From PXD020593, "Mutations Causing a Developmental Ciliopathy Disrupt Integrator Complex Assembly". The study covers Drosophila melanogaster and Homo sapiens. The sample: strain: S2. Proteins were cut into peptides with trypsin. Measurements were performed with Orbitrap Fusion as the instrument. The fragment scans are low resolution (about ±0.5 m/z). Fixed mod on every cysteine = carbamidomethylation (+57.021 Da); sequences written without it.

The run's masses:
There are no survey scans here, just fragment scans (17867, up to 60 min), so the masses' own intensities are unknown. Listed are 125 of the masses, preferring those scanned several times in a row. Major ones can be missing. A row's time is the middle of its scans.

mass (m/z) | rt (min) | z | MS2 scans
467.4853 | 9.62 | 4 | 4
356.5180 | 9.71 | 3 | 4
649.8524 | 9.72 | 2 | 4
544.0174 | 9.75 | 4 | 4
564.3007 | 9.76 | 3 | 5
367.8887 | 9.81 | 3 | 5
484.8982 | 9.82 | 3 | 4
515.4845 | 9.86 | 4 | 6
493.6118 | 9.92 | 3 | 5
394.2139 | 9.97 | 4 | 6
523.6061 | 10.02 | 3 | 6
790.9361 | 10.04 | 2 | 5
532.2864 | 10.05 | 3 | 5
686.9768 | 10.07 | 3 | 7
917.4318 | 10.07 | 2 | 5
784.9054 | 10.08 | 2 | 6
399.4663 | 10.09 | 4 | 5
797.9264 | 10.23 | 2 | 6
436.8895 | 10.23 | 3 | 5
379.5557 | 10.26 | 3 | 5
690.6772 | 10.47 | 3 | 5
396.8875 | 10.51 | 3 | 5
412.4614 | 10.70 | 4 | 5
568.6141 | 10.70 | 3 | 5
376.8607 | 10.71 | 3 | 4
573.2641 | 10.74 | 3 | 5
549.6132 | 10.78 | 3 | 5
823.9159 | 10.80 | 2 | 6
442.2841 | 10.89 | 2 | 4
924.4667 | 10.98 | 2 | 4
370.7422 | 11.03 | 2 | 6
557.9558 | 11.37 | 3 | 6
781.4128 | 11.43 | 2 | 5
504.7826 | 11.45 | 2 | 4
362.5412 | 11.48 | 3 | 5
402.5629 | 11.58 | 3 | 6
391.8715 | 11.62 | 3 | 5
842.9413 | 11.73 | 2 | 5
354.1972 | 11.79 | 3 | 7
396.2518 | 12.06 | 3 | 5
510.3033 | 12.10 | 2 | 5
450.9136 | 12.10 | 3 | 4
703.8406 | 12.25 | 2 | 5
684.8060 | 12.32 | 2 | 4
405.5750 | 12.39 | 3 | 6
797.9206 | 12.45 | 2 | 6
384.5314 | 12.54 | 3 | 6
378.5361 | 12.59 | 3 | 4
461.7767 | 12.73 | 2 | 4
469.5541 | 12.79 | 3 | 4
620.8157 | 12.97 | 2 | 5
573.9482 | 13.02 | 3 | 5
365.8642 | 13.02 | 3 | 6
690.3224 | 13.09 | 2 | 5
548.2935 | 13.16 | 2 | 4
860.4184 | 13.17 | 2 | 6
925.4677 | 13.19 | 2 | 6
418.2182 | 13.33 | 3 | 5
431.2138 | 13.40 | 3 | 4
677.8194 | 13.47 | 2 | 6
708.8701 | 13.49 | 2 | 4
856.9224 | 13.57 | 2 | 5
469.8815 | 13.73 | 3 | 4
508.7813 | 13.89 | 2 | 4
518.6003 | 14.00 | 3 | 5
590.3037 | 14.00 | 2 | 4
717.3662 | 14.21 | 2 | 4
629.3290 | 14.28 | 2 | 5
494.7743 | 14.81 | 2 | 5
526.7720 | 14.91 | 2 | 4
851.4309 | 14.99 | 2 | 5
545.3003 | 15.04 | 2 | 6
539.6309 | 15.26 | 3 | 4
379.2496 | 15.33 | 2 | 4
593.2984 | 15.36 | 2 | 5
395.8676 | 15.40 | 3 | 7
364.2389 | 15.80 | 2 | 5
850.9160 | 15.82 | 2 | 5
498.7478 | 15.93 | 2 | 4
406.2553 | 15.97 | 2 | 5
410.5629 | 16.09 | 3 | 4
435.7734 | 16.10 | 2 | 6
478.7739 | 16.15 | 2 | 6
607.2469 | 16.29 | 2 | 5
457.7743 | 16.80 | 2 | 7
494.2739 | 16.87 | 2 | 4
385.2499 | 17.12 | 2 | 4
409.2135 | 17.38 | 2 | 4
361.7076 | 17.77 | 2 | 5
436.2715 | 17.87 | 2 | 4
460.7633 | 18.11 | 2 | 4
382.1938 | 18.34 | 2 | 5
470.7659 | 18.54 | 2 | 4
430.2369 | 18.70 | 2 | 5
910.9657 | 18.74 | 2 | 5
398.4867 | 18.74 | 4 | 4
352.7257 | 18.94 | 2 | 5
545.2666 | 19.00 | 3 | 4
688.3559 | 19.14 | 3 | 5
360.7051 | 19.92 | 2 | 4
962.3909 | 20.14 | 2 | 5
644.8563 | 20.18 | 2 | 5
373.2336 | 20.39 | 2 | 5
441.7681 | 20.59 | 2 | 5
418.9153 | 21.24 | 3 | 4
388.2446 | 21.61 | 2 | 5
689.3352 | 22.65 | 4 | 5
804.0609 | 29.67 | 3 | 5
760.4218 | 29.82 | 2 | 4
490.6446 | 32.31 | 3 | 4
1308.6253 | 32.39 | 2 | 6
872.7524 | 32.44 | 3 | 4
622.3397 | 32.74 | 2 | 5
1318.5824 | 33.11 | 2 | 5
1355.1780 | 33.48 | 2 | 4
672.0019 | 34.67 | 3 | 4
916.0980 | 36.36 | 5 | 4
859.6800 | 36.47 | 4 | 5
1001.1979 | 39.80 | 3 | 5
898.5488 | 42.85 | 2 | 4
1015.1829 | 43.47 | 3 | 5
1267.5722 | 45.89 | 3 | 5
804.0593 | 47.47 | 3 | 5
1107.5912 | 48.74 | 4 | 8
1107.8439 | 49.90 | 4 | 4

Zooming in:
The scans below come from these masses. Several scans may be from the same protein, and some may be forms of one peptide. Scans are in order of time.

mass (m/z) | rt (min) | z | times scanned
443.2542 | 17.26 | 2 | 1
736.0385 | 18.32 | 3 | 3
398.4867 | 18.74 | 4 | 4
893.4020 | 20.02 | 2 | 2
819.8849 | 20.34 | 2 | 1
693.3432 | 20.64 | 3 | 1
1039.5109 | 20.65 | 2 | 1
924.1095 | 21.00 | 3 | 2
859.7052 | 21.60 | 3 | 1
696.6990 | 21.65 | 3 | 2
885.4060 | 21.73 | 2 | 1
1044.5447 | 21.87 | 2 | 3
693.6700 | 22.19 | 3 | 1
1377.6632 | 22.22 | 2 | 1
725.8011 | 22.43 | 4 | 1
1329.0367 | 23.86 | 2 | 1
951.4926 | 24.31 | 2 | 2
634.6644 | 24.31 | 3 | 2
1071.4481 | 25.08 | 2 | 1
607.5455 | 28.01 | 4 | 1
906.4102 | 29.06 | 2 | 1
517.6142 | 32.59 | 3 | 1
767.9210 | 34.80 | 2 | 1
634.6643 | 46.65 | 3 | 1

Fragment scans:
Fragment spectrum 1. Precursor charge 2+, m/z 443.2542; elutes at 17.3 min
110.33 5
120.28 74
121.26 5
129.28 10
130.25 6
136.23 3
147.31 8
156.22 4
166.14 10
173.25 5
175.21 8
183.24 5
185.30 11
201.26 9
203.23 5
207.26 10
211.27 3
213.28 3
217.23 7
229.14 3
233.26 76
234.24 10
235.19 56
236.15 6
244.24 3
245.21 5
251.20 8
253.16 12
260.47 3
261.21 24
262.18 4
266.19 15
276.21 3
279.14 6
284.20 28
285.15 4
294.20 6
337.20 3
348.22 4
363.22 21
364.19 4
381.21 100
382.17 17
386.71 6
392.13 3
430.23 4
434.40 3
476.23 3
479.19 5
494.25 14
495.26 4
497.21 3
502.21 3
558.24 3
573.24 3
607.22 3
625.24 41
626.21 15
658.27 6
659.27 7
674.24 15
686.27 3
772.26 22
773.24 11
Matched peaks:
147.31 y1 +K
284.20 y2 +H
381.21 y3 +P
494.25 y4 +L
625.24 y5 +M
772.26 y6 +F
261.21 b2 +LF
392.13 b3 +M
266.19 y2-H2O
363.22 y3-H2O
233.26 a2
120.28 Imm-F
382.17 y3 isotope
495.26 y4 isotope
626.21 y5 isotope
773.24 y6 isotope
Proposed peptide: LFMLPHK 99%
Protein: FACT complex subunit Ssrp1 (Ssrp, Q05344)

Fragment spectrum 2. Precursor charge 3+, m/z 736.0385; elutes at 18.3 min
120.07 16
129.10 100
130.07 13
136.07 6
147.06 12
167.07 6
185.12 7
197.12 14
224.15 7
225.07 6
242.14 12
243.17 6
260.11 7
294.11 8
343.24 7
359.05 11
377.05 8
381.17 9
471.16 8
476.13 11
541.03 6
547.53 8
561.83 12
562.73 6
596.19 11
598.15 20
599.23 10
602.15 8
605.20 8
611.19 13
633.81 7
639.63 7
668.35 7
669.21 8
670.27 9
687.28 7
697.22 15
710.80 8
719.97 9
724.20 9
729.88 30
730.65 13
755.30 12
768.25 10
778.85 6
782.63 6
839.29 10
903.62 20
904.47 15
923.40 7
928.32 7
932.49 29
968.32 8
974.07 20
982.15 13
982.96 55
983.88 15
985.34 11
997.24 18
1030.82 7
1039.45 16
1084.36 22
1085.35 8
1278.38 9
Matched peaks:
147.06 y1 +K
294.11 y2 +F
381.17 y3 +S
541.03 y4 +C
598.15 y5 +G
697.22 y6 +V
768.25 y7 +A
839.29 y8 +A
997.24 y10 +GT
1084.36 y11 +S
611.19 y12^2+ +H
1278.38 y13 +G
639.63 y13^2+
932.49 y19^2+
982.96 y20^2+ +T
1039.45 y21^2+ +I
242.14 b2 +KI
343.24 b3 +T
668.35 b7
928.32 b9 +FI
985.34 b10 +G
561.83 b11^2+ +H
605.20 b12^2+ +S
633.81 b13^2+ +G
719.97 b15^2+ +TA
755.30 b16^2+ +A
129.10 y1-H2O
602.15 y12-H2O^2+
974.07 y20-H2O^2+
224.15 b2-H2O
968.32 b10-NH3
596.19 b12-H2O^2+
710.80 b15-H2O^2+
120.07 Imm-F
599.23 y5 isotope
1085.35 y11 isotope
Proposed peptide: KITGPGNFIGHSGTAAVGCSFK 99%
Protein: FACT complex subunit Ssrp1 (Ssrp, Q05344)

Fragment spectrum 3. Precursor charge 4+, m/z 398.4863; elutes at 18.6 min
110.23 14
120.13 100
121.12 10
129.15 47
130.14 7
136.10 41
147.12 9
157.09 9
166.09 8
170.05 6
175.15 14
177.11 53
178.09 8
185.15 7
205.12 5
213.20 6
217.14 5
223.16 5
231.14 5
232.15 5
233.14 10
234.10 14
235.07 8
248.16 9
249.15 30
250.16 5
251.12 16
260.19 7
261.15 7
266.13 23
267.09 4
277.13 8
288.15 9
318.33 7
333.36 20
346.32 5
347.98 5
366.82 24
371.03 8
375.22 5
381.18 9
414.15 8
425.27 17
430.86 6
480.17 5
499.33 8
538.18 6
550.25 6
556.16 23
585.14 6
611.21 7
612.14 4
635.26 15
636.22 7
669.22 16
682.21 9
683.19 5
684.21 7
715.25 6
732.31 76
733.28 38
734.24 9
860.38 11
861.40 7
Matched peaks:
175.15 y1 +R
288.15 y2 +I
425.27 y3 +H
213.20 y3^2+
538.18 y4 +L
635.26 y5 +P
732.31 y6 +P
366.82 y6^2+
860.38 y7 +K
499.33 y8^2+ +H
333.36 y8^3+
556.16 y9^2+ +I
371.03 y9^3+
205.12 b2 +GF
157.09 y1-H2O
177.11 a2
120.13 Imm-F
136.10 Imm-Y
636.22 y5 isotope
733.28 y6 isotope
861.40 y7 isotope
Proposed peptide: GFIYIHKPPLHIR 99%
Protein: FACT complex subunit Ssrp1 (Ssrp, Q05344)

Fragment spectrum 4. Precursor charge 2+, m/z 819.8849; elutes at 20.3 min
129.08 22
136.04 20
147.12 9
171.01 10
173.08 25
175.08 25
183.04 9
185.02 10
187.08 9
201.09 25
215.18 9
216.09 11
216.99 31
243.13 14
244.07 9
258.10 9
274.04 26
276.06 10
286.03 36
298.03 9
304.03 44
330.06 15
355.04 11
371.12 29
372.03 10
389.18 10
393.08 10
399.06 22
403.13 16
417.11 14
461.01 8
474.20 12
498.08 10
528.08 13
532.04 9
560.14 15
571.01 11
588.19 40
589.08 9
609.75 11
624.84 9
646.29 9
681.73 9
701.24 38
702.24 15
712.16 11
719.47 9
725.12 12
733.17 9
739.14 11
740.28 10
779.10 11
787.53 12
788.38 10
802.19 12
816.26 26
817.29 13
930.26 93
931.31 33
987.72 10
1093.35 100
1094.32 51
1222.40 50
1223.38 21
Matched peaks:
175.08 y1 +R
274.04 y2 +V
403.13 y3 +E
474.20 y4 +A
588.19 y5 +N
701.24 y6 +I
816.26 y7 +D
930.26 y8 +N
1093.35 y9 +Y
1222.40 y10 +E
216.99 b2 +TD
304.03 b3 +S
417.11 b4 +L
286.03 b3-H2O
399.06 b4-H2O
528.08 b5-H2O
276.06 a3
389.18 a4
136.04 Imm-Y
589.08 y5 isotope
702.24 y6 isotope
817.29 y7 isotope
931.31 y8 isotope
1094.32 y9 isotope
1223.38 y10 isotope
Proposed peptide: TDSLEYNDINAEVR 99%
Protein: FACT complex subunit Ssrp1 (Ssrp, Q05344)

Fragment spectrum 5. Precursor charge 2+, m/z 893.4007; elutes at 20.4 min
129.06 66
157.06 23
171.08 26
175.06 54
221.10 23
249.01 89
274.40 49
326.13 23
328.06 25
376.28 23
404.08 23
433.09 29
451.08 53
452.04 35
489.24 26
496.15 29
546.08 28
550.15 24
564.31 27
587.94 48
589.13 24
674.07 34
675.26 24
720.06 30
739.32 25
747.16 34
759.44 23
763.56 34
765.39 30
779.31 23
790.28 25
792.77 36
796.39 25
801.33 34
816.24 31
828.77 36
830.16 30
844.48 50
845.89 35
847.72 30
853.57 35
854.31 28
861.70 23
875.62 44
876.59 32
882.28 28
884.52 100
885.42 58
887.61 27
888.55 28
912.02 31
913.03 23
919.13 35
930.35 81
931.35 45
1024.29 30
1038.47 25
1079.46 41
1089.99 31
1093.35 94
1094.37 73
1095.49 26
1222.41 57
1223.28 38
Relative to scan 4, the neutral mass is about 147.03 Da heavier. Shared peaks include scan 4's y1, y7, y8, y9 and y10. Shifted by that mass: that scan's b3 to 451.08 (b4 here), b4 to 564.31 (b5 here).
Matched peaks:
175.06 y1 +R
816.24 y7
930.35 y8 +N
1093.35 y9 +Y
1222.41 y10 +E
249.01 b2 +M[+15.9949]T
451.08 b4 +DS
564.31 b5 +L
157.06 y1-H2O
433.09 b4-H2O
546.08 b5-H2O
221.10 a2
884.52 precursor-H2O^2+
931.35 y8 isotope
1094.37 y9 isotope
1223.28 y10 isotope
Proposed peptide: M[+15.9949]TDSLEYNDINAEVR 99%
Protein: FACT complex subunit Ssrp1 (Ssrp, Q05344)

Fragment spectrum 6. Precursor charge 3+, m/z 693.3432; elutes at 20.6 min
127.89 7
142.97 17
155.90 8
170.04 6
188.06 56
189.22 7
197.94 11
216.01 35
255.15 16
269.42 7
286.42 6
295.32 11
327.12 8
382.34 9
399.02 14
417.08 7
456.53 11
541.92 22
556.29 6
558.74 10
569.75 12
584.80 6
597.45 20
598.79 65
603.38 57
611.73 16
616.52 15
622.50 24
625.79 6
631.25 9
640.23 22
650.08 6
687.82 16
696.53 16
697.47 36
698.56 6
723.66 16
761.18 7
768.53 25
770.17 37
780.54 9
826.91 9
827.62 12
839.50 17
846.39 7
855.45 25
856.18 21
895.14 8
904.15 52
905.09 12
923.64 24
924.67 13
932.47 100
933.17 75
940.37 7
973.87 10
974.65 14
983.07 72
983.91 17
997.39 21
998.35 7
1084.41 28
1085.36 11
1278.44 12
Against scan 2, this peptide measures about 128.09 Da lighter. Shared peaks include scan 2's y6, y7, y8, y10, y11, y19^2+ and y20^2+. Shifted by that mass, divided by the ion's charge: scan 2's b13^2+ to 569.75 (b12^2+ here).
Matched peaks:
697.47 y6
768.53 y7 +A
839.50 y8 +A
940.37 y9 +T
997.39 y10 +G
1084.41 y11 +S
640.23 y13^2+ +GH
696.53 y14^2+ +I
770.17 y15^2+ +F
826.91 y16^2+ +N
855.45 y17^2+ +G
904.15 y18^2+ +P
603.38 y18^3+
932.47 y19^2+ +G
983.07 y20^2+ +T
569.75 b12^2+
895.14 y18-H2O^2+
611.73 y12^2+ or b13-H2O^2+
923.64 y19-H2O^2+ or y9-NH3
698.56 y6 isotope
998.35 y10 isotope
1085.36 y11 isotope
Proposed peptide: ITGPGNFIGHSGTAAVGCSFK 99%
Protein: FACT complex subunit Ssrp1 (Ssrp, Q05344)

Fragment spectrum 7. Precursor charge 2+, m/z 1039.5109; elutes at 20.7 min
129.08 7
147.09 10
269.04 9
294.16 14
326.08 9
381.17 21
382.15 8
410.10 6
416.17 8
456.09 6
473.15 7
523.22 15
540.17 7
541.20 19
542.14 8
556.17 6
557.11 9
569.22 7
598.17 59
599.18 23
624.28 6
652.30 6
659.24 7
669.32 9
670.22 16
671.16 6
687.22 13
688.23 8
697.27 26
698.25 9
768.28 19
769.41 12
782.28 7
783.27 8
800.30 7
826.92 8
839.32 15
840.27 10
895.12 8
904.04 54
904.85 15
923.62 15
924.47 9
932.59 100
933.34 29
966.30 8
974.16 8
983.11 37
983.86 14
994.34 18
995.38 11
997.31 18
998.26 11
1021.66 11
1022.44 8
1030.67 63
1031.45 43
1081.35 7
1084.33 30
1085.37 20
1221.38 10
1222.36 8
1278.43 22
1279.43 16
The same neutral mass as scan 6, at another charge and at about the same time. Shared peaks include that scan's y6, y7, y10, y11, y16^2+, y18^2+, y19^2+ and y20^2+.
Matched peaks:
147.09 y1 +K
294.16 y2 +F
381.17 y3 +S
541.20 y4 +C
598.17 y5 +G
697.27 y6 +V
768.28 y7 +A
997.31 y10 +GTA
1084.33 y11 +S
1221.38 y12 +H
1278.43 y13 +G
826.92 y16^2+ +NFI
904.04 y18^2+ +PG
932.59 y19^2+ +G
983.11 y20^2+ +T
540.17 b6
687.22 b7 +F
800.30 b8 +I
994.34 b10 +GH
1081.35 b11 +S
129.08 y1-H2O
669.32 b7-H2O
670.22 b7-NH3
782.28 b8-H2O
783.27 b8-NH3
659.24 a7
523.22 b6-NH3 or y4-H2O
839.32 y8 or b9-H2O
1030.67 precursor-H2O^2+
542.14 y4 isotope
599.18 y5 isotope
671.16 b7-NH3 isotope
688.23 b7 isotope
698.25 y6 isotope
769.41 y7 isotope
995.38 b10 isotope
998.26 y10 isotope
1085.37 y11 isotope
1222.36 y12 isotope
1279.43 y13 isotope
Proposed peptide: ITGPGNFIGHSGTAAVGCSFK 99%
Protein: FACT complex subunit Ssrp1 (Ssrp, Q05344)

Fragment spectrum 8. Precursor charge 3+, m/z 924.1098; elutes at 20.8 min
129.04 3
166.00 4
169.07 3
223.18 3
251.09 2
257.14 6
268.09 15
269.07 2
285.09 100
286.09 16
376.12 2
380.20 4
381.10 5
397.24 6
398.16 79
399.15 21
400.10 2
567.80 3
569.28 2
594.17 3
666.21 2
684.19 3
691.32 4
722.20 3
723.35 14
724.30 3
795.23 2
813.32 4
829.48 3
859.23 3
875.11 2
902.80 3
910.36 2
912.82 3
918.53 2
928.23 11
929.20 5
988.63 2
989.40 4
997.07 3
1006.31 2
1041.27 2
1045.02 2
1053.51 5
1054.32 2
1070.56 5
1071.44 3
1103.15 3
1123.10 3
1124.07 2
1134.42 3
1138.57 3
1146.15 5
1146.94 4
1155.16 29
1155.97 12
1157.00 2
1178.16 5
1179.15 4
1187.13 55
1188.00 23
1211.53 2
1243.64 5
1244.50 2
Matched peaks:
381.10 y3 +M[+15.9949]SK
594.17 y5 +NV
722.20 y6 +Q
859.23 y7 +H
1006.31 y8 +F
1134.42 y9 +K
567.80 y9^2+
723.35 y12^2+ +PVD
1103.15 y19^2+
1138.57 y20^2+ +A
1187.13 y21^2+ +P
1243.64 y22^2+ +I
285.09 b2 +FH
398.16 b3 +I
1146.15 b20^2+
129.04 y1-H2O
268.09 b2-NH3
380.20 b3-H2O
257.14 a2
399.15 b3 isotope
Proposed peptide: FHIPAVESAEEDPVDKFHQNVM[+15.9949]SK 99%
Protein: FACT complex subunit Ssrp1 (Ssrp, Q05344)

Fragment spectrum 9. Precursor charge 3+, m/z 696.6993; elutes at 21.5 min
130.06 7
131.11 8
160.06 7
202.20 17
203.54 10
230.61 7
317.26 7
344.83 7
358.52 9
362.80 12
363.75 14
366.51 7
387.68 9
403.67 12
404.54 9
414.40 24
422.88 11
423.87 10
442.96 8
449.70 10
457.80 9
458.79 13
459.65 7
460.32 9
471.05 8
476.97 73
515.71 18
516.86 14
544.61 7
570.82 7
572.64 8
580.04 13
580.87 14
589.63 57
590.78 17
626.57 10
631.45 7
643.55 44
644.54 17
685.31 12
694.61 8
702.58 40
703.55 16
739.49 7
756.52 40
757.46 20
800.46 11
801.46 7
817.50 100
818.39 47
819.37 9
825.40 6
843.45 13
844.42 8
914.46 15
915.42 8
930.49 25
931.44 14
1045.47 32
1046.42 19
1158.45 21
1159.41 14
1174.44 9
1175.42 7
Matched peaks:
589.63 y5
702.58 y6 +L
817.50 y7 +D
930.49 y8 +I
1045.47 y9 +D
643.55 b6
756.52 b7 +I
843.45 b8 +S
914.46 b9 +A
457.80 b9^2+
1158.45 b11 +ED
580.04 b11^2+
130.06 y1-NH3
800.46 y7-NH3
739.49 b7-NH3
825.40 b8-H2O
570.82 b11-H2O^2+
131.11 a2
590.78 y5 isotope
644.54 b6 isotope
703.55 y6 isotope
757.46 b7 isotope
801.46 y7-NH3 isotope
818.39 y7 isotope
844.42 b8 isotope
915.42 b9 isotope
931.44 y8 isotope
1046.42 y9 isotope
1159.41 b11 isotope
Proposed peptide: TGKVEQISAEDIDLINSQK 99%
Protein: FACT complex subunit Ssrp1 (Ssrp, Q05344)

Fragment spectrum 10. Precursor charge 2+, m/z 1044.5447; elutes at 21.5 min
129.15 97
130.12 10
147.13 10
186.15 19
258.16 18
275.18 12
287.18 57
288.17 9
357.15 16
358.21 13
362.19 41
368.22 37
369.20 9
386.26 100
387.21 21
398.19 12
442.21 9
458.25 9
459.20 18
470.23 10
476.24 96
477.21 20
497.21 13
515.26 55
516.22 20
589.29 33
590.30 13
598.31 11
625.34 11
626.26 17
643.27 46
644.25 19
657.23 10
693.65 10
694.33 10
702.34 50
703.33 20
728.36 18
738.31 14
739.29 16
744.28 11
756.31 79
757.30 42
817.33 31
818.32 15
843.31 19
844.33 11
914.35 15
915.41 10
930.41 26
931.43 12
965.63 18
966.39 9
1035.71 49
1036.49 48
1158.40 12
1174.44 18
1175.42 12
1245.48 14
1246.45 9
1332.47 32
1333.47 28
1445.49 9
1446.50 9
The same neutral mass as scan 9, in a different charge state and at about the same time. Recurring here: that scan's b7, b8, b9, b11, y5, y6, y7 and y8.
Matched peaks:
147.13 y1 +K
275.18 y2 +Q
362.19 y3 +S
476.24 y4 +N
589.29 y5 +I
702.34 y6 +L
817.33 y7 +D
930.41 y8 +I
1174.44 y10 +ED
1245.48 y11 +A
1332.47 y12 +S
1445.49 y13 +I
965.63 y17^2+
287.18 b3 +TGK
386.26 b4 +V
515.26 b5 +E
643.27 b6 +Q
756.31 b7 +I
843.31 b8 +S
914.35 b9 +A
1158.40 b11 +ED
129.15 y1-H2O
258.16 y2-NH3
459.20 y4-NH3
368.22 b4-H2O
497.21 b5-H2O
625.34 b6-H2O
626.26 b6-NH3
738.31 b7-H2O
739.29 b7-NH3
728.36 a7
1035.71 precursor-H2O^2+
387.21 b4 isotope
477.21 y4 isotope
516.22 b5 isotope
590.30 y5 isotope
644.25 b6 isotope
703.33 y6 isotope
757.30 b7 isotope
818.32 y7 isotope
844.33 b8 isotope
915.41 b9 isotope
931.43 y8 isotope
1175.42 y10 isotope
1246.45 y11 isotope
1333.47 y12 isotope
1446.50 y13 isotope
Proposed peptide: TGKVEQISAEDIDLINSQK 99%
Protein: FACT complex subunit Ssrp1 (Ssrp, Q05344)

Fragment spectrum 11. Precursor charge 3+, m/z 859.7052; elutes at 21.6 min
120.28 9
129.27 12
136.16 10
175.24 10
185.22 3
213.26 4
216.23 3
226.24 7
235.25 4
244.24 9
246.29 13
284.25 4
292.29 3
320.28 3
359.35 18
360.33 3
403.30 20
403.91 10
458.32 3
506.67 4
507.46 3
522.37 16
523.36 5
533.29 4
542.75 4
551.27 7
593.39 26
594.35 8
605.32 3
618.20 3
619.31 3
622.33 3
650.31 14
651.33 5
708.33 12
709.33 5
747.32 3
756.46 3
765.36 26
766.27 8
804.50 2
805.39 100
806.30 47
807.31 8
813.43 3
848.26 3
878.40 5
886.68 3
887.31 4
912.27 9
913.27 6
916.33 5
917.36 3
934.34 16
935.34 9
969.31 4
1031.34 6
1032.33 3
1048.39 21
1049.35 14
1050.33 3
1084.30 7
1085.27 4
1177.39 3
Matched peaks:
175.24 y1 +R
246.29 y2 +A
359.35 y3 +L
522.37 y4 +Y
593.39 y5 +A
708.33 y6 +D
805.39 y7 +P
403.30 y7^2+
934.34 y8 +E
1048.39 y9 +N
551.27 b5
650.31 b6 +V
912.27 b8 +DF
969.31 b9 +G
1084.30 b10 +D
542.75 b10^2+
533.29 b5-H2O
765.36 b7 or b14^2+
120.28 Imm-F
136.16 Imm-Y
360.33 y3 isotope
523.36 y4 isotope
594.35 y5 isotope
651.33 b6 isotope
709.33 y6 isotope
806.30 y7 isotope
913.27 b8 isotope
1049.35 y9 isotope
1085.27 b10 isotope
Proposed peptide: SGYKDVDFGDSDNENEPDAYLAR 99%
Protein: FACT complex subunit Ssrp1 (Ssrp, Q05344)

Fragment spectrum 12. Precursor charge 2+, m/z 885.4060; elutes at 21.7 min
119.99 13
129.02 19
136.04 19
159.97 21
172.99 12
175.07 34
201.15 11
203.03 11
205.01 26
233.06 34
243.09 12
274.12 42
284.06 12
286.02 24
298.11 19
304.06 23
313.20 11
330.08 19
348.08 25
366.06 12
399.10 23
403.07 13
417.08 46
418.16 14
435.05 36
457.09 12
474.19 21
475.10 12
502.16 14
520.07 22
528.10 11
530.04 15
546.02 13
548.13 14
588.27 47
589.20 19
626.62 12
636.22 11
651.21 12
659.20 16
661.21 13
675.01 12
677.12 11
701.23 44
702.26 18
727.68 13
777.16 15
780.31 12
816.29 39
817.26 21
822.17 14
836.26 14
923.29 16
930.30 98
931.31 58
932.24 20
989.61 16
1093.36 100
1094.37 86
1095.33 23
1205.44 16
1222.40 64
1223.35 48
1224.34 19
Relative to scan 5, this peptide measures about 15.99 Da lighter. Recurring here: scan 5's y1, y7, y8, y9 and y10. Shifted by that mass: scan 5's b2 to 233.06, b4 to 435.05, b5 to 548.13.
Matched peaks:
175.07 y1 +R
274.12 y2 +V
403.07 y3 +E
474.19 y4 +A
588.27 y5 +N
701.23 y6 +I
816.29 y7 +D
930.30 y8 +N
1093.36 y9 +Y
1222.40 y10 +E
233.06 b2 +MT
348.08 b3 +D
435.05 b4 +S
548.13 b5 +L
677.12 b6 +E
1205.44 y10-NH3
330.08 b3-H2O
417.08 b4-H2O
659.20 b6-H2O
822.17 b7-H2O
205.01 a2
520.07 a5
136.04 Imm-Y
418.16 b4-H2O isotope
589.20 y5 isotope
702.26 y6 isotope
817.26 y7 isotope
931.31 y8 isotope
1094.37 y9 isotope
1223.35 y10 isotope
Proposed peptide: MTDSLEYNDINAEVR 99%
Protein: FACT complex subunit Ssrp1 (Ssrp, Q05344)

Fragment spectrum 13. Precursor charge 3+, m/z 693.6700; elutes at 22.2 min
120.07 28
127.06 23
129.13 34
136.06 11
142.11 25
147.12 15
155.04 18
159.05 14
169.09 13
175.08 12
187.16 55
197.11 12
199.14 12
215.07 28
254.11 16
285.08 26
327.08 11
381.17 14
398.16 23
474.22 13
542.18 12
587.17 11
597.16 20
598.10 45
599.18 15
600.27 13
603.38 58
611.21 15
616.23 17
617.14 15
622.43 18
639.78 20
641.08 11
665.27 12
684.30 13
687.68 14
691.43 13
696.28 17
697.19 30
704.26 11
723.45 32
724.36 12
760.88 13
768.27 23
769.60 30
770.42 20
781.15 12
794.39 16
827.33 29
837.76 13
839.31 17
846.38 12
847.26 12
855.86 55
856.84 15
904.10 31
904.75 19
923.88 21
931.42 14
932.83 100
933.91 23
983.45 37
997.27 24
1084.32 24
Against scan 6, this peptide measures about 0.98 Da heavier. The peaks in common include that scan's y13^2+, y14^2+, y16^2+, y17^2+, y18^2+, y18^3+, y19^2+ and y20^2+.
Matched peaks:
147.12 y1 +K
381.17 y3 +SF
598.10 y5 +GC
697.19 y6 +V
768.27 y7 +A
839.31 y8 +A
997.27 y10 +GT
1084.32 y11 +S
611.21 y12^2+ +H
639.78 y13^2+ +G
696.28 y14^2+ +I
827.33 y16^2+ +N[+0.9840]F
855.86 y17^2+ +G
904.10 y18^2+ +P
603.38 y18^3+
932.83 y19^2+ +G
983.45 y20^2+ +T
215.07 b2 +IT
542.18 b11^2+
760.88 b17-H2O^2+ or y15-H2O^2+
769.60 y15^2+ or b17^2+
120.07 Imm-F
599.18 y5 isotope
Proposed peptide: ITGPGN[+0.9840]FIGHSGTAAVGCSFK 95%
Protein: FACT complex subunit Ssrp1 (Ssrp, Q05344)

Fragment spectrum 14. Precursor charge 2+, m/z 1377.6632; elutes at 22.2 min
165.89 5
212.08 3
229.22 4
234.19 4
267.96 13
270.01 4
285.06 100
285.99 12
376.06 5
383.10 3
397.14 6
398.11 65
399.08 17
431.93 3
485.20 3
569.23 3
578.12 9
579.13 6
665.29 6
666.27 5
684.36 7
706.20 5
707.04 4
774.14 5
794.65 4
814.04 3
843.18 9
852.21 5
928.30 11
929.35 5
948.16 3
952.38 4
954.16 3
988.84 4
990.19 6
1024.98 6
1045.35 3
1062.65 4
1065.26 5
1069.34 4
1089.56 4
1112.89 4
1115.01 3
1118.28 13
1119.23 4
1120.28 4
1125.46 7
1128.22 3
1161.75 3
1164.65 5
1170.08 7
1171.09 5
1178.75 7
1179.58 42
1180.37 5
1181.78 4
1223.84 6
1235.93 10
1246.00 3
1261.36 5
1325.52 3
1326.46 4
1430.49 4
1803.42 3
Against scan 8, the neutral mass is about 16.00 Da lighter. The peaks in common include that scan's b2 and b3. Shifted by that mass: scan 8's y5 to 578.12, y6 to 706.20, y7 to 843.18, y8 to 990.19, y9 to 1118.28.
Matched peaks:
234.19 y2 +SK
578.12 y5 +NVM
706.20 y6 +Q
843.18 y7 +H
990.19 y8 +F
1118.28 y9 +K
1045.35 y18^2+
1235.93 y22^2+
285.06 b2 +FH
398.11 b3 +I
665.29 b6 +PAV
952.38 b9 +ESA
1325.52 b12 +EED
928.30 y16-H2O^2+
267.96 b2-NH3
399.08 b3 isotope
1119.23 y9 isotope
Proposed peptide: FHIPAVESAEEDPVDKFHQNVMSK 99%
Protein: FACT complex subunit Ssrp1 (Ssrp, Q05344)

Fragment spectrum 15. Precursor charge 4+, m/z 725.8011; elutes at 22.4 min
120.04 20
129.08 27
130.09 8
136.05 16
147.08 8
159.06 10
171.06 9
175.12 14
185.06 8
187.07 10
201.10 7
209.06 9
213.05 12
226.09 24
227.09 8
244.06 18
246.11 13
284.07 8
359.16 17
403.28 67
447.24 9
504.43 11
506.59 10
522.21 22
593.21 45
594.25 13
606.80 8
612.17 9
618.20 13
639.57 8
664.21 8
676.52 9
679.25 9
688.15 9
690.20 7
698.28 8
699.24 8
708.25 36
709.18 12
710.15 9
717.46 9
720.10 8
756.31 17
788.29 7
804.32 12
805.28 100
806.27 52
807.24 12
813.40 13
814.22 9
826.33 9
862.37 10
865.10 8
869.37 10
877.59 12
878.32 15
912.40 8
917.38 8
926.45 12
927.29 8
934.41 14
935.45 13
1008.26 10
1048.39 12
Compared with scan 11, the neutral mass is about 323.08 Da heavier. Recurring here: scan 11's y2, y3, y4, y5, y6, y7^2+, y8 and y9.
Matched peaks:
175.12 y1 +R
246.11 y2 +A
359.16 y3 +L
522.21 y4 +Y
593.21 y5 +A
708.25 y6 +D
403.28 y7^2+ +P
934.41 y8 +E
1048.39 y9 +N
244.06 b2 +DK
679.25 b6
447.24 b8^2+ +DV
1008.26 b9 +D
606.80 b11^2+ +FG
664.21 b12^2+ +D
862.37 b15^2+ +S[+79.9663]DN
690.20 y6-H2O
788.29 y7-NH3
917.38 y8-NH3
226.09 b2-H2O
756.31 b14-H3PO4^2+
813.40 b15-H3PO4^2+
805.28 y7 or b14^2+
120.04 Imm-F
136.05 Imm-Y
594.25 y5 isotope
709.18 y6 isotope
Proposed peptide: DKSGYKDVDFGDS[+79.9663]DNENEPDAYLAR 90%
Protein: FACT complex subunit Ssrp1 (Ssrp, Q05344)

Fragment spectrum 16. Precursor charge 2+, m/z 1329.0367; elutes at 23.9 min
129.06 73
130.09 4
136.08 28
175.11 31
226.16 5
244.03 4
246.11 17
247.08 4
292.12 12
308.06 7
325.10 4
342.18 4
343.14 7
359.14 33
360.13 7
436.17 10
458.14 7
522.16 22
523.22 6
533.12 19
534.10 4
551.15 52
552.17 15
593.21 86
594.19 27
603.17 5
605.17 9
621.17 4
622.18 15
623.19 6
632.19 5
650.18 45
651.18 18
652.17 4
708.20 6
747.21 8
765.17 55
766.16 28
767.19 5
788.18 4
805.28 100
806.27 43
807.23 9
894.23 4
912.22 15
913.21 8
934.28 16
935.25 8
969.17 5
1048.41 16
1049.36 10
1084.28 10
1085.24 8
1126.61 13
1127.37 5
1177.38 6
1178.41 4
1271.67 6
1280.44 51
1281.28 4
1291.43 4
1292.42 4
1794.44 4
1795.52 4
Relative to scan 11, the neutral mass is about 79.97 Da heavier. Shared peaks include that scan's y2, y3, y4, y5, y6, y7, y8 and y9.
Matched peaks:
175.11 y1 +R
246.11 y2 +A
359.14 y3 +L
522.16 y4 +Y
593.21 y5 +A
708.20 y6 +D
805.28 y7 +P
934.28 y8 +E
1048.41 y9 +N
1177.38 y10 +E
1291.43 y11 +N
308.06 b3 +SGY
436.17 b4 +K
551.15 b5 +D
650.18 b6 +V
765.17 b7 +D
912.22 b8 +F
969.17 b9 +G
1084.28 b10 +D
342.18 y3-NH3
788.18 y7-NH3
1126.61 y20-H3PO4^2+
533.12 b5-H2O
632.19 b6-H2O
747.21 b7-H2O
894.23 b8-H2O
622.18 a6
1280.44 precursor-H3PO4^2+
136.08 Imm-Y
360.13 y3 isotope
552.17 b5 isotope
594.19 y5 isotope
651.18 b6 isotope
766.16 b7 isotope
806.27 y7 isotope
913.21 b8 isotope
935.25 y8 isotope
1049.36 y9 isotope
1085.24 b10 isotope
1178.41 y10 isotope
1292.42 y11 isotope
Proposed peptide: SGYKDVDFGDS[+79.9663]DNENEPDAYLAR 98%
Protein: FACT complex subunit Ssrp1 (Ssrp, Q05344)

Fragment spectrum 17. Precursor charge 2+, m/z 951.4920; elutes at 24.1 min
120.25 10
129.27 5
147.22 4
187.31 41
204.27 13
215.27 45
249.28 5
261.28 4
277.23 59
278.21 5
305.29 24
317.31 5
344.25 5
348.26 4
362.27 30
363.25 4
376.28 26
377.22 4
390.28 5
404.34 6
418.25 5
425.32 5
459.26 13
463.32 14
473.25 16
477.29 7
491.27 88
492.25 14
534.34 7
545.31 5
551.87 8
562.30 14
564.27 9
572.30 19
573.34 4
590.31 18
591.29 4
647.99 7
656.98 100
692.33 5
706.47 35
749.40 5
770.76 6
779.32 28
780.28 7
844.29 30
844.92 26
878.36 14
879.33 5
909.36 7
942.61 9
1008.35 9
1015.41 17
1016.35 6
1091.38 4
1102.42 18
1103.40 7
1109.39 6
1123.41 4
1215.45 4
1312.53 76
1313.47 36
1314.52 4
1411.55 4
Matched peaks:
147.22 y1 +K
204.27 y2 +G
305.29 y3 +T
404.34 y4 +V
564.27 y5 +C
692.33 y6 +Q
779.32 y7 +S
878.36 y8 +V
1015.41 y9 +H
1102.42 y10 +S
551.87 y10^2+
1215.45 y11 +L
1312.53 y12 +P
656.98 y12^2+
1411.55 y13 +V
706.47 y13^2+
844.29 y15^2+ +FE
215.27 b2 +TI
362.27 b3 +F
491.27 b4 +E
590.31 b5 +V
1123.41 b10
344.25 b3-H2O
473.25 b4-H2O
572.30 b5-H2O
187.31 a2
463.32 a4
562.30 a5 or b10^2+
942.61 precursor-H2O^2+
120.25 Imm-F
363.25 b3 isotope
492.25 b4 isotope
573.34 b5-H2O isotope
591.29 b5 isotope
780.28 y7 isotope
879.33 y8 isotope
1016.35 y9 isotope
1103.40 y10 isotope
1313.47 y12 isotope
Proposed peptide: TIFEVPLSHVSQCVTGK 99%
Protein: FACT complex subunit Ssrp1 (Ssrp, Q05344)

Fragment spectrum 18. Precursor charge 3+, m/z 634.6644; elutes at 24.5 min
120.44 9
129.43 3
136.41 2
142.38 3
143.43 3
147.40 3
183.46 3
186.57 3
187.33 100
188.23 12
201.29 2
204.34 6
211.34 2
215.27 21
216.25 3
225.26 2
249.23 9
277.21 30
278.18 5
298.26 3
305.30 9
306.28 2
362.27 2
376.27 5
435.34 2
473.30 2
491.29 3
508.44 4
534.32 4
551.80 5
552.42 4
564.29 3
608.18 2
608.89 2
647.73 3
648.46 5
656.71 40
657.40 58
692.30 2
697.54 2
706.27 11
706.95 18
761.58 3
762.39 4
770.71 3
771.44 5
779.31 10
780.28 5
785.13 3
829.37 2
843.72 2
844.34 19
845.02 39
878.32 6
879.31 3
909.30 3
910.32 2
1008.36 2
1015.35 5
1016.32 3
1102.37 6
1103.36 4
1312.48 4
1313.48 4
Same neutral mass as scan 17, at another charge and at about the same time. Shared peaks include that scan's y7, y9, y10, y10^2+, y12, y12^2+, y13^2+ and y15^2+.
Matched peaks:
305.30 y3 +TGK
564.29 y5 +CV
692.30 y6 +Q
779.31 y7 +S
1015.35 y9 +HV
1102.37 y10 +S
551.80 y10^2+
1312.48 y12 +PL
656.71 y12^2+
706.27 y13^2+ +V
844.34 y15^2+ +FE
215.27 b2 +TI
362.27 b3 +F
491.29 b4 +E
435.34 b8-H2O^2+
187.33 a2
780.28 y7 isotope
1016.32 y9 isotope
1103.36 y10 isotope
1313.48 y12 isotope
Proposed peptide: TIFEVPLSHVSQCVTGK 99%
Protein: FACT complex subunit Ssrp1 (Ssrp, Q05344)

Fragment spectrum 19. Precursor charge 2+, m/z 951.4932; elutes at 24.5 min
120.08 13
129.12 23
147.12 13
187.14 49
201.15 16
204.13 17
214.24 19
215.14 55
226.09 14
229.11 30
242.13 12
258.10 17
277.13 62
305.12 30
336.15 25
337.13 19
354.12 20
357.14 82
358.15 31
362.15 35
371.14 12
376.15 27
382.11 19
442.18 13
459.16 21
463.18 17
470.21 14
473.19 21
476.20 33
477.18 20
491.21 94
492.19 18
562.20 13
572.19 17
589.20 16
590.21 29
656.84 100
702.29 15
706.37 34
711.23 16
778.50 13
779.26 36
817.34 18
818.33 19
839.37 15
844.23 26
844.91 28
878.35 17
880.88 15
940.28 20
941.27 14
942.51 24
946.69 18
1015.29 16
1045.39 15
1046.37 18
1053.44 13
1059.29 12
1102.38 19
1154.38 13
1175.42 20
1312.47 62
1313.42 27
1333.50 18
The same neutral mass as scan 18, in a different charge state and at about the same time. The peaks in common include scan 18's b4, y3, y7, y9, y10, y12, y12^2+ and y13^2+.
Matched peaks:
147.12 y1 +K
204.13 y2 +G
305.12 y3 +T
779.26 y7
878.35 y8 +V
1015.29 y9 +H
1102.38 y10 +S
1312.47 y12 +PL
656.84 y12^2+
706.37 y13^2+ +V
215.14 b2 +TI
362.15 b3 +F
491.21 b4 +E
590.21 b5 +V
129.12 y1-H2O
473.19 b4-H2O
572.19 b5-H2O
187.14 a2
463.18 a4
562.20 a5 or b10^2+
942.51 precursor-H2O^2+
120.08 Imm-F
492.19 b4 isotope
1313.42 y12 isotope
Proposed peptide: TIFEVPLSHVSQCVTGK 99%
Protein: FACT complex subunit Ssrp1 (Ssrp, Q05344)

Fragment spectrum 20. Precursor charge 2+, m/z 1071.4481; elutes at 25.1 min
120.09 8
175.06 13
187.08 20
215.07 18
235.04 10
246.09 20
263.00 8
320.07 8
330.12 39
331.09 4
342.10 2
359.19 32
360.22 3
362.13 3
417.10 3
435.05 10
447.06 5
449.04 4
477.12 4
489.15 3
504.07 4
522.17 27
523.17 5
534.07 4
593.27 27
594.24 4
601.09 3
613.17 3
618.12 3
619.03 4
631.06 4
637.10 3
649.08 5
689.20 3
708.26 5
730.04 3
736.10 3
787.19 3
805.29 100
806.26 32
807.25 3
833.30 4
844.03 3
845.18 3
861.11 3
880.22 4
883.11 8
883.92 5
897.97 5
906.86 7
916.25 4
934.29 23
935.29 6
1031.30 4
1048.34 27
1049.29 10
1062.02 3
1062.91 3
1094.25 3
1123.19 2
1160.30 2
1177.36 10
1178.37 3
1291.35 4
Against scan 11, the neutral mass is about 435.21 Da lighter. The peaks in common include that scan's y1, y2, y3, y4, y5, y7, y8 and y9. Shifted by that mass: scan 11's b6 to 215.07 (b2 here), b8 to 477.12 (b4 here), b9 to 534.07 (b5 here), b10 to 649.08 (b6 here).
Matched peaks:
175.06 y1 +R
246.09 y2 +A
359.19 y3 +L
522.17 y4 +Y
593.27 y5 +A
805.29 y7 +PD
934.29 y8 +E
1048.34 y9 +N
1177.36 y10 +E
906.86 y16^2+
215.07 b2 +DV
330.12 b3 +D
477.12 b4 +F
534.07 b5 +G
649.08 b6 +D
736.10 b7 +S
1094.25 b10 +DNE
342.10 y3-NH3
916.25 y8-H2O
1031.30 y9-NH3
631.06 b6-H2O
187.08 a2
449.04 a4
120.09 Imm-F
360.22 y3 isotope
523.17 y4 isotope
594.24 y5 isotope
806.26 y7 isotope
935.29 y8 isotope
1049.29 y9 isotope
1178.37 y10 isotope
Proposed peptide: DVDFGDSDNENEPDAYLAR 99%
Protein: FACT complex subunit Ssrp1 (Ssrp, Q05344)

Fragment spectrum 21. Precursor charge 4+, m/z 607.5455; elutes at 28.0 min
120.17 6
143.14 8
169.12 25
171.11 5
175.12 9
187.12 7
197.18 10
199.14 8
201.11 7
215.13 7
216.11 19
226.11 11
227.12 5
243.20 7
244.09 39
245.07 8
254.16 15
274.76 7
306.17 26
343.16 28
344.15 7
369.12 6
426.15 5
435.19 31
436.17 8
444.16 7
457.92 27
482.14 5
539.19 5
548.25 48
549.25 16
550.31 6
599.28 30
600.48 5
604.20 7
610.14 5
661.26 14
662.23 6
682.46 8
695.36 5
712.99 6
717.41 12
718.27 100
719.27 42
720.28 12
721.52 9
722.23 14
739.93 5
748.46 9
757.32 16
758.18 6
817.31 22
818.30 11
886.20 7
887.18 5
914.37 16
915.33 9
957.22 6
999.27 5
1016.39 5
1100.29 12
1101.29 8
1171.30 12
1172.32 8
Matched peaks:
175.12 y1 +R
306.17 y2 +M
435.19 y3 +E
548.25 y4 +L
274.76 y4^2+
661.26 y5 +L
718.27 y6 +G
817.31 y7 +V
914.37 y8 +P
457.92 y8^2+
1100.29 y10 +DA
244.09 b2 +NE
343.16 b3 +V
444.16 b4 +T
722.23 b12^2+
757.32 b13^2+ +A
599.28 y11-H2O^2+
226.11 b2-H2O
426.15 b4-H2O
539.19 b5-H2O
748.46 b13-H2O^2+
216.11 a2
120.17 Imm-F
436.17 y3 isotope
549.25 y4 isotope
662.23 y5 isotope
719.27 y6 isotope
818.30 y7 isotope
915.33 y8 isotope
1101.29 y10 isotope
Proposed peptide: NEVTLEFHQNDDAPVGLLEMR 99%
Protein: FACT complex subunit Ssrp1 (Ssrp, Q05344)

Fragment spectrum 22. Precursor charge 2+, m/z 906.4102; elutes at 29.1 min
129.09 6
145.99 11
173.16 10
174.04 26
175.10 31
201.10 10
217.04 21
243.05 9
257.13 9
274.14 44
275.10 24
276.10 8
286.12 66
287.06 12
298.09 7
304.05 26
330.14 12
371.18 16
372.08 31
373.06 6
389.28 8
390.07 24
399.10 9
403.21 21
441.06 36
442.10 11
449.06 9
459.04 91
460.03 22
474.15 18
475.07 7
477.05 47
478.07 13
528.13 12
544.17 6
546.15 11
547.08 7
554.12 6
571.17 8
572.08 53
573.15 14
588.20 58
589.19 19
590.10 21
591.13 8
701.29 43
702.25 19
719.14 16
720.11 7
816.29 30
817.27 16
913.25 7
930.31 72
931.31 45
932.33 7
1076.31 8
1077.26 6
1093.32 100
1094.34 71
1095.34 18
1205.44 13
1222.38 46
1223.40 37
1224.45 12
Relative to scan 12, this peptide measures about 42.01 Da heavier. Recurring here: that scan's y3, y4, y5, y6, y7, y8, y9 and y10. Shifted by that mass: scan 12's b3 to 390.07, b4 to 477.05, b5 to 590.10, b6 to 719.14.
Matched peaks:
175.10 y1 +R
274.14 y2 +V
403.21 y3 +E
474.15 y4 +A
588.20 y5 +N
701.29 y6 +I
816.29 y7 +D
930.31 y8 +N
1093.32 y9 +Y
1222.38 y10 +E
174.04 b1 +[+42.0106]-M
390.07 b3 +TD
477.05 b4 +S
590.10 b5 +L
719.14 b6 +E
571.17 y5-NH3
913.25 y8-NH3
1076.31 y9-NH3
1205.44 y10-NH3
372.08 b3-H2O
459.04 b4-H2O
572.08 b5-H2O
145.99 a1
449.06 a4
257.13 b2-H2O or y2-NH3
373.06 b3-H2O isotope
460.03 b4-H2O isotope
475.07 y4 isotope
478.07 b4 isotope
573.15 b5-H2O isotope
589.19 y5 isotope
591.13 b5 isotope
702.25 y6 isotope
720.11 b6 isotope
817.27 y7 isotope
931.31 y8 isotope
1077.26 y9-NH3 isotope
1094.34 y9 isotope
1223.40 y10 isotope
Proposed peptide: [+42.0106]-MTDSLEYNDINAEVR 99%
Protein: FACT complex subunit Ssrp1 (Ssrp, Q05344)

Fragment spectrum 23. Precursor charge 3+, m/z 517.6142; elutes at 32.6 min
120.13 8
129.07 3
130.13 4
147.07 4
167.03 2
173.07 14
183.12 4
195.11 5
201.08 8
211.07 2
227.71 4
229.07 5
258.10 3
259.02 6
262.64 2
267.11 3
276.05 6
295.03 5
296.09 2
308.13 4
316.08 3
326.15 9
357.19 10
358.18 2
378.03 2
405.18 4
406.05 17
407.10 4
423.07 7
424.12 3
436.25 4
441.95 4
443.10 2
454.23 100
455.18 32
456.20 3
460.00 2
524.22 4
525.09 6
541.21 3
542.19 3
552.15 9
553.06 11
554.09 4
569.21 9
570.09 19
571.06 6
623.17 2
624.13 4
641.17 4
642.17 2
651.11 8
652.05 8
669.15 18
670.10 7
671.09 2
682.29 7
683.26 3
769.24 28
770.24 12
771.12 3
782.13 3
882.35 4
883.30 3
Matched peaks:
147.07 y1 +K
357.19 y3 +PI
454.23 y4 +P
569.21 y5 +D
682.29 y6 +L
769.24 y7 +S
882.35 y8 +L
276.05 b2 +QM[+15.9949]
423.07 b3 +F
570.09 b4 +F
669.15 b5 +V
259.02 b2-NH3
406.05 b3-NH3
553.06 b4-NH3
651.11 b5-H2O
552.15 b4-H2O or y5-NH3
358.18 y3 isotope
407.10 b3-NH3 isotope
424.12 b3 isotope
455.18 y4 isotope
554.09 b4-NH3 isotope
571.06 b4 isotope
670.10 b5 isotope
683.26 y6 isotope
770.24 y7 isotope
883.30 y8 isotope
Proposed peptide: QM[+15.9949]FFVLSLDPPIK 99%
Protein: FACT complex subunit Ssrp1 (Ssrp, Q05344) (or a close relative)

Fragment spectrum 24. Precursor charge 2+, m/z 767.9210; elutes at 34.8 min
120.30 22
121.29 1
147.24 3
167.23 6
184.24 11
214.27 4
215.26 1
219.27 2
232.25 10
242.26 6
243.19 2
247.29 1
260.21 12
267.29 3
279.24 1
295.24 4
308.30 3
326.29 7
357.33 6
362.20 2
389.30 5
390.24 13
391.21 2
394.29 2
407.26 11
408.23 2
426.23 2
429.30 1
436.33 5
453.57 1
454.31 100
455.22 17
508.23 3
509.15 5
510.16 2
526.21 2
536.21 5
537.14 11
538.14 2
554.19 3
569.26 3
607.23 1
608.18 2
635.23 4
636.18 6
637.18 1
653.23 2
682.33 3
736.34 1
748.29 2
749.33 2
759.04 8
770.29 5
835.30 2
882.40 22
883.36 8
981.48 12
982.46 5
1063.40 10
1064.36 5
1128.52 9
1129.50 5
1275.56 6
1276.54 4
Relative to scan 23, the neutral mass is about 15.99 Da lighter. Shared peaks include scan 23's y1, y3, y4, y5, y6 and y8. Moved by the same mass: scan 23's b3 to 407.26, b4 to 554.19.
Matched peaks:
147.24 y1 +K
357.33 y3 +PI
454.31 y4 +P
569.26 y5 +D
682.33 y6 +L
882.40 y8 +LS
981.48 y9 +V
1128.52 y10 +F
407.26 b3 +QMF
554.19 b4 +F
436.33 y4-H2O
389.30 b3-H2O
390.24 b3-NH3
536.21 b4-H2O
537.14 b4-NH3
635.23 b5-H2O
636.18 b5-NH3
748.29 b6-H2O
1063.40 b9-H2O
232.25 a2
260.21 y2 or b2
759.04 precursor-H2O^2+
120.30 Imm-F
391.21 b3-NH3 isotope
408.23 b3 isotope
455.22 y4 isotope
538.14 b4-NH3 isotope
637.18 b5-NH3 isotope
883.36 y8 isotope
982.46 y9 isotope
1129.50 y10 isotope
Proposed peptide: QMFFVLSLDPPIK 99%
Protein: FACT complex subunit Ssrp1 (Ssrp, Q05344) (or a close relative)

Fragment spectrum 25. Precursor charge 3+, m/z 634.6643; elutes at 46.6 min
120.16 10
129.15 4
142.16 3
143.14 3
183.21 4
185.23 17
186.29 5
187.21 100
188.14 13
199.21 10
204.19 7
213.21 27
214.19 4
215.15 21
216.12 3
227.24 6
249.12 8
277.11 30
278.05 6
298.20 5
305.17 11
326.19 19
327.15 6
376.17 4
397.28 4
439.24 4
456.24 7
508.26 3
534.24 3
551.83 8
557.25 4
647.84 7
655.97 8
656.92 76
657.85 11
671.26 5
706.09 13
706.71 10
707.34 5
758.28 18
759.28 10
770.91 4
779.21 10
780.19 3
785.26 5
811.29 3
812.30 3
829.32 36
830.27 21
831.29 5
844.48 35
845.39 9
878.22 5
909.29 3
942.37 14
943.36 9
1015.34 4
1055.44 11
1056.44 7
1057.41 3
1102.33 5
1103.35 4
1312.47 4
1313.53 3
The same precursor as scan 18, but 22 min later. The peaks in common include that scan's y7, y9, y10, y10^2+, y12, y12^2+, y13^2+ and y15^2+.
Matched peaks:
204.19 y2 +GK
305.17 y3 +T
779.21 y7
1015.34 y9 +HV
508.26 y9^2+
1102.33 y10 +S
551.83 y10^2+
1312.47 y12 +PL
656.92 y12^2+
706.09 y13^2+ +V
770.91 y14^2+ +E
844.48 y15^2+ +F
215.15 b2 +TI
129.15 y1-H2O
647.84 y12-H2O^2+
187.21 a2
120.16 Imm-F
780.19 y7 isotope
1103.35 y10 isotope
1313.53 y12 isotope
Proposed peptide: TIFEVPLSHVSQCVTGK 99%
Protein: FACT complex subunit Ssrp1 (Ssrp, Q05344)

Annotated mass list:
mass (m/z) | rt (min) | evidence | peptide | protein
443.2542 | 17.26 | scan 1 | LFMLPHK | Ssrp
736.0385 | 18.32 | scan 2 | KITGPGNFIGHSGTAAVGCSFK | Ssrp
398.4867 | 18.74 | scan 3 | GFIYIHKPPLHIR | Ssrp
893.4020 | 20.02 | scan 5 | M[+15.9949]TDSLEYNDINAEVR | Ssrp
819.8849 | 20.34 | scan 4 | TDSLEYNDINAEVR | Ssrp
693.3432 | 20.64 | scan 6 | ITGPGNFIGHSGTAAVGCSFK | Ssrp
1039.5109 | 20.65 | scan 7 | ITGPGNFIGHSGTAAVGCSFK | Ssrp
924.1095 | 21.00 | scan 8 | FHIPAVESAEEDPVDKFHQNVM[+15.9949]SK | Ssrp
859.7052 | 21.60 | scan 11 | SGYKDVDFGDSDNENEPDAYLAR | Ssrp
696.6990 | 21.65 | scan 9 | TGKVEQISAEDIDLINSQK | Ssrp
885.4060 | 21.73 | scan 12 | MTDSLEYNDINAEVR | Ssrp
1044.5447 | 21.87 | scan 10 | TGKVEQISAEDIDLINSQK | Ssrp
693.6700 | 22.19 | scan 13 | ITGPGN[+0.9840]FIGHSGTAAVGCSFK | Ssrp
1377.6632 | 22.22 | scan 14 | FHIPAVESAEEDPVDKFHQNVMSK | Ssrp
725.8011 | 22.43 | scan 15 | DKSGYKDVDFGDS[+79.9663]DNENEPDAYLAR | Ssrp
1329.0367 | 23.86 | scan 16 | SGYKDVDFGDS[+79.9663]DNENEPDAYLAR | Ssrp
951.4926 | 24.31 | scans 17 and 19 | TIFEVPLSHVSQCVTGK | Ssrp
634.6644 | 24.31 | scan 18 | TIFEVPLSHVSQCVTGK | Ssrp
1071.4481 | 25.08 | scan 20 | DVDFGDSDNENEPDAYLAR | Ssrp
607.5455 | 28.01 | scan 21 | NEVTLEFHQNDDAPVGLLEMR | Ssrp
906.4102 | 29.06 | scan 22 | [+42.0106]-MTDSLEYNDINAEVR | Ssrp
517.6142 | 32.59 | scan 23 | QM[+15.9949]FFVLSLDPPIK | Ssrp (or a close relative)
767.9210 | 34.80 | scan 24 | QMFFVLSLDPPIK | Ssrp (or a close relative)
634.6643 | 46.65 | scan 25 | TIFEVPLSHVSQCVTGK | Ssrp

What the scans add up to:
- Scans 1, 2, 3, 4, 5, 6, 7, 8, 9, 10, 11, 12, 13, 14, 15, 16, 17, 18, 19, 20, 21, 22, 23, 24 and 25: 14 peptides of FACT complex subunit Ssrp1 (Ssrp, Q05344). These scans cover residues 1-15, 37-55, 127-188, 242-248, 252-264, 325-346, 358-370 and 431-455 of its 723 residues. 1 of the peptides could also come from a close relative.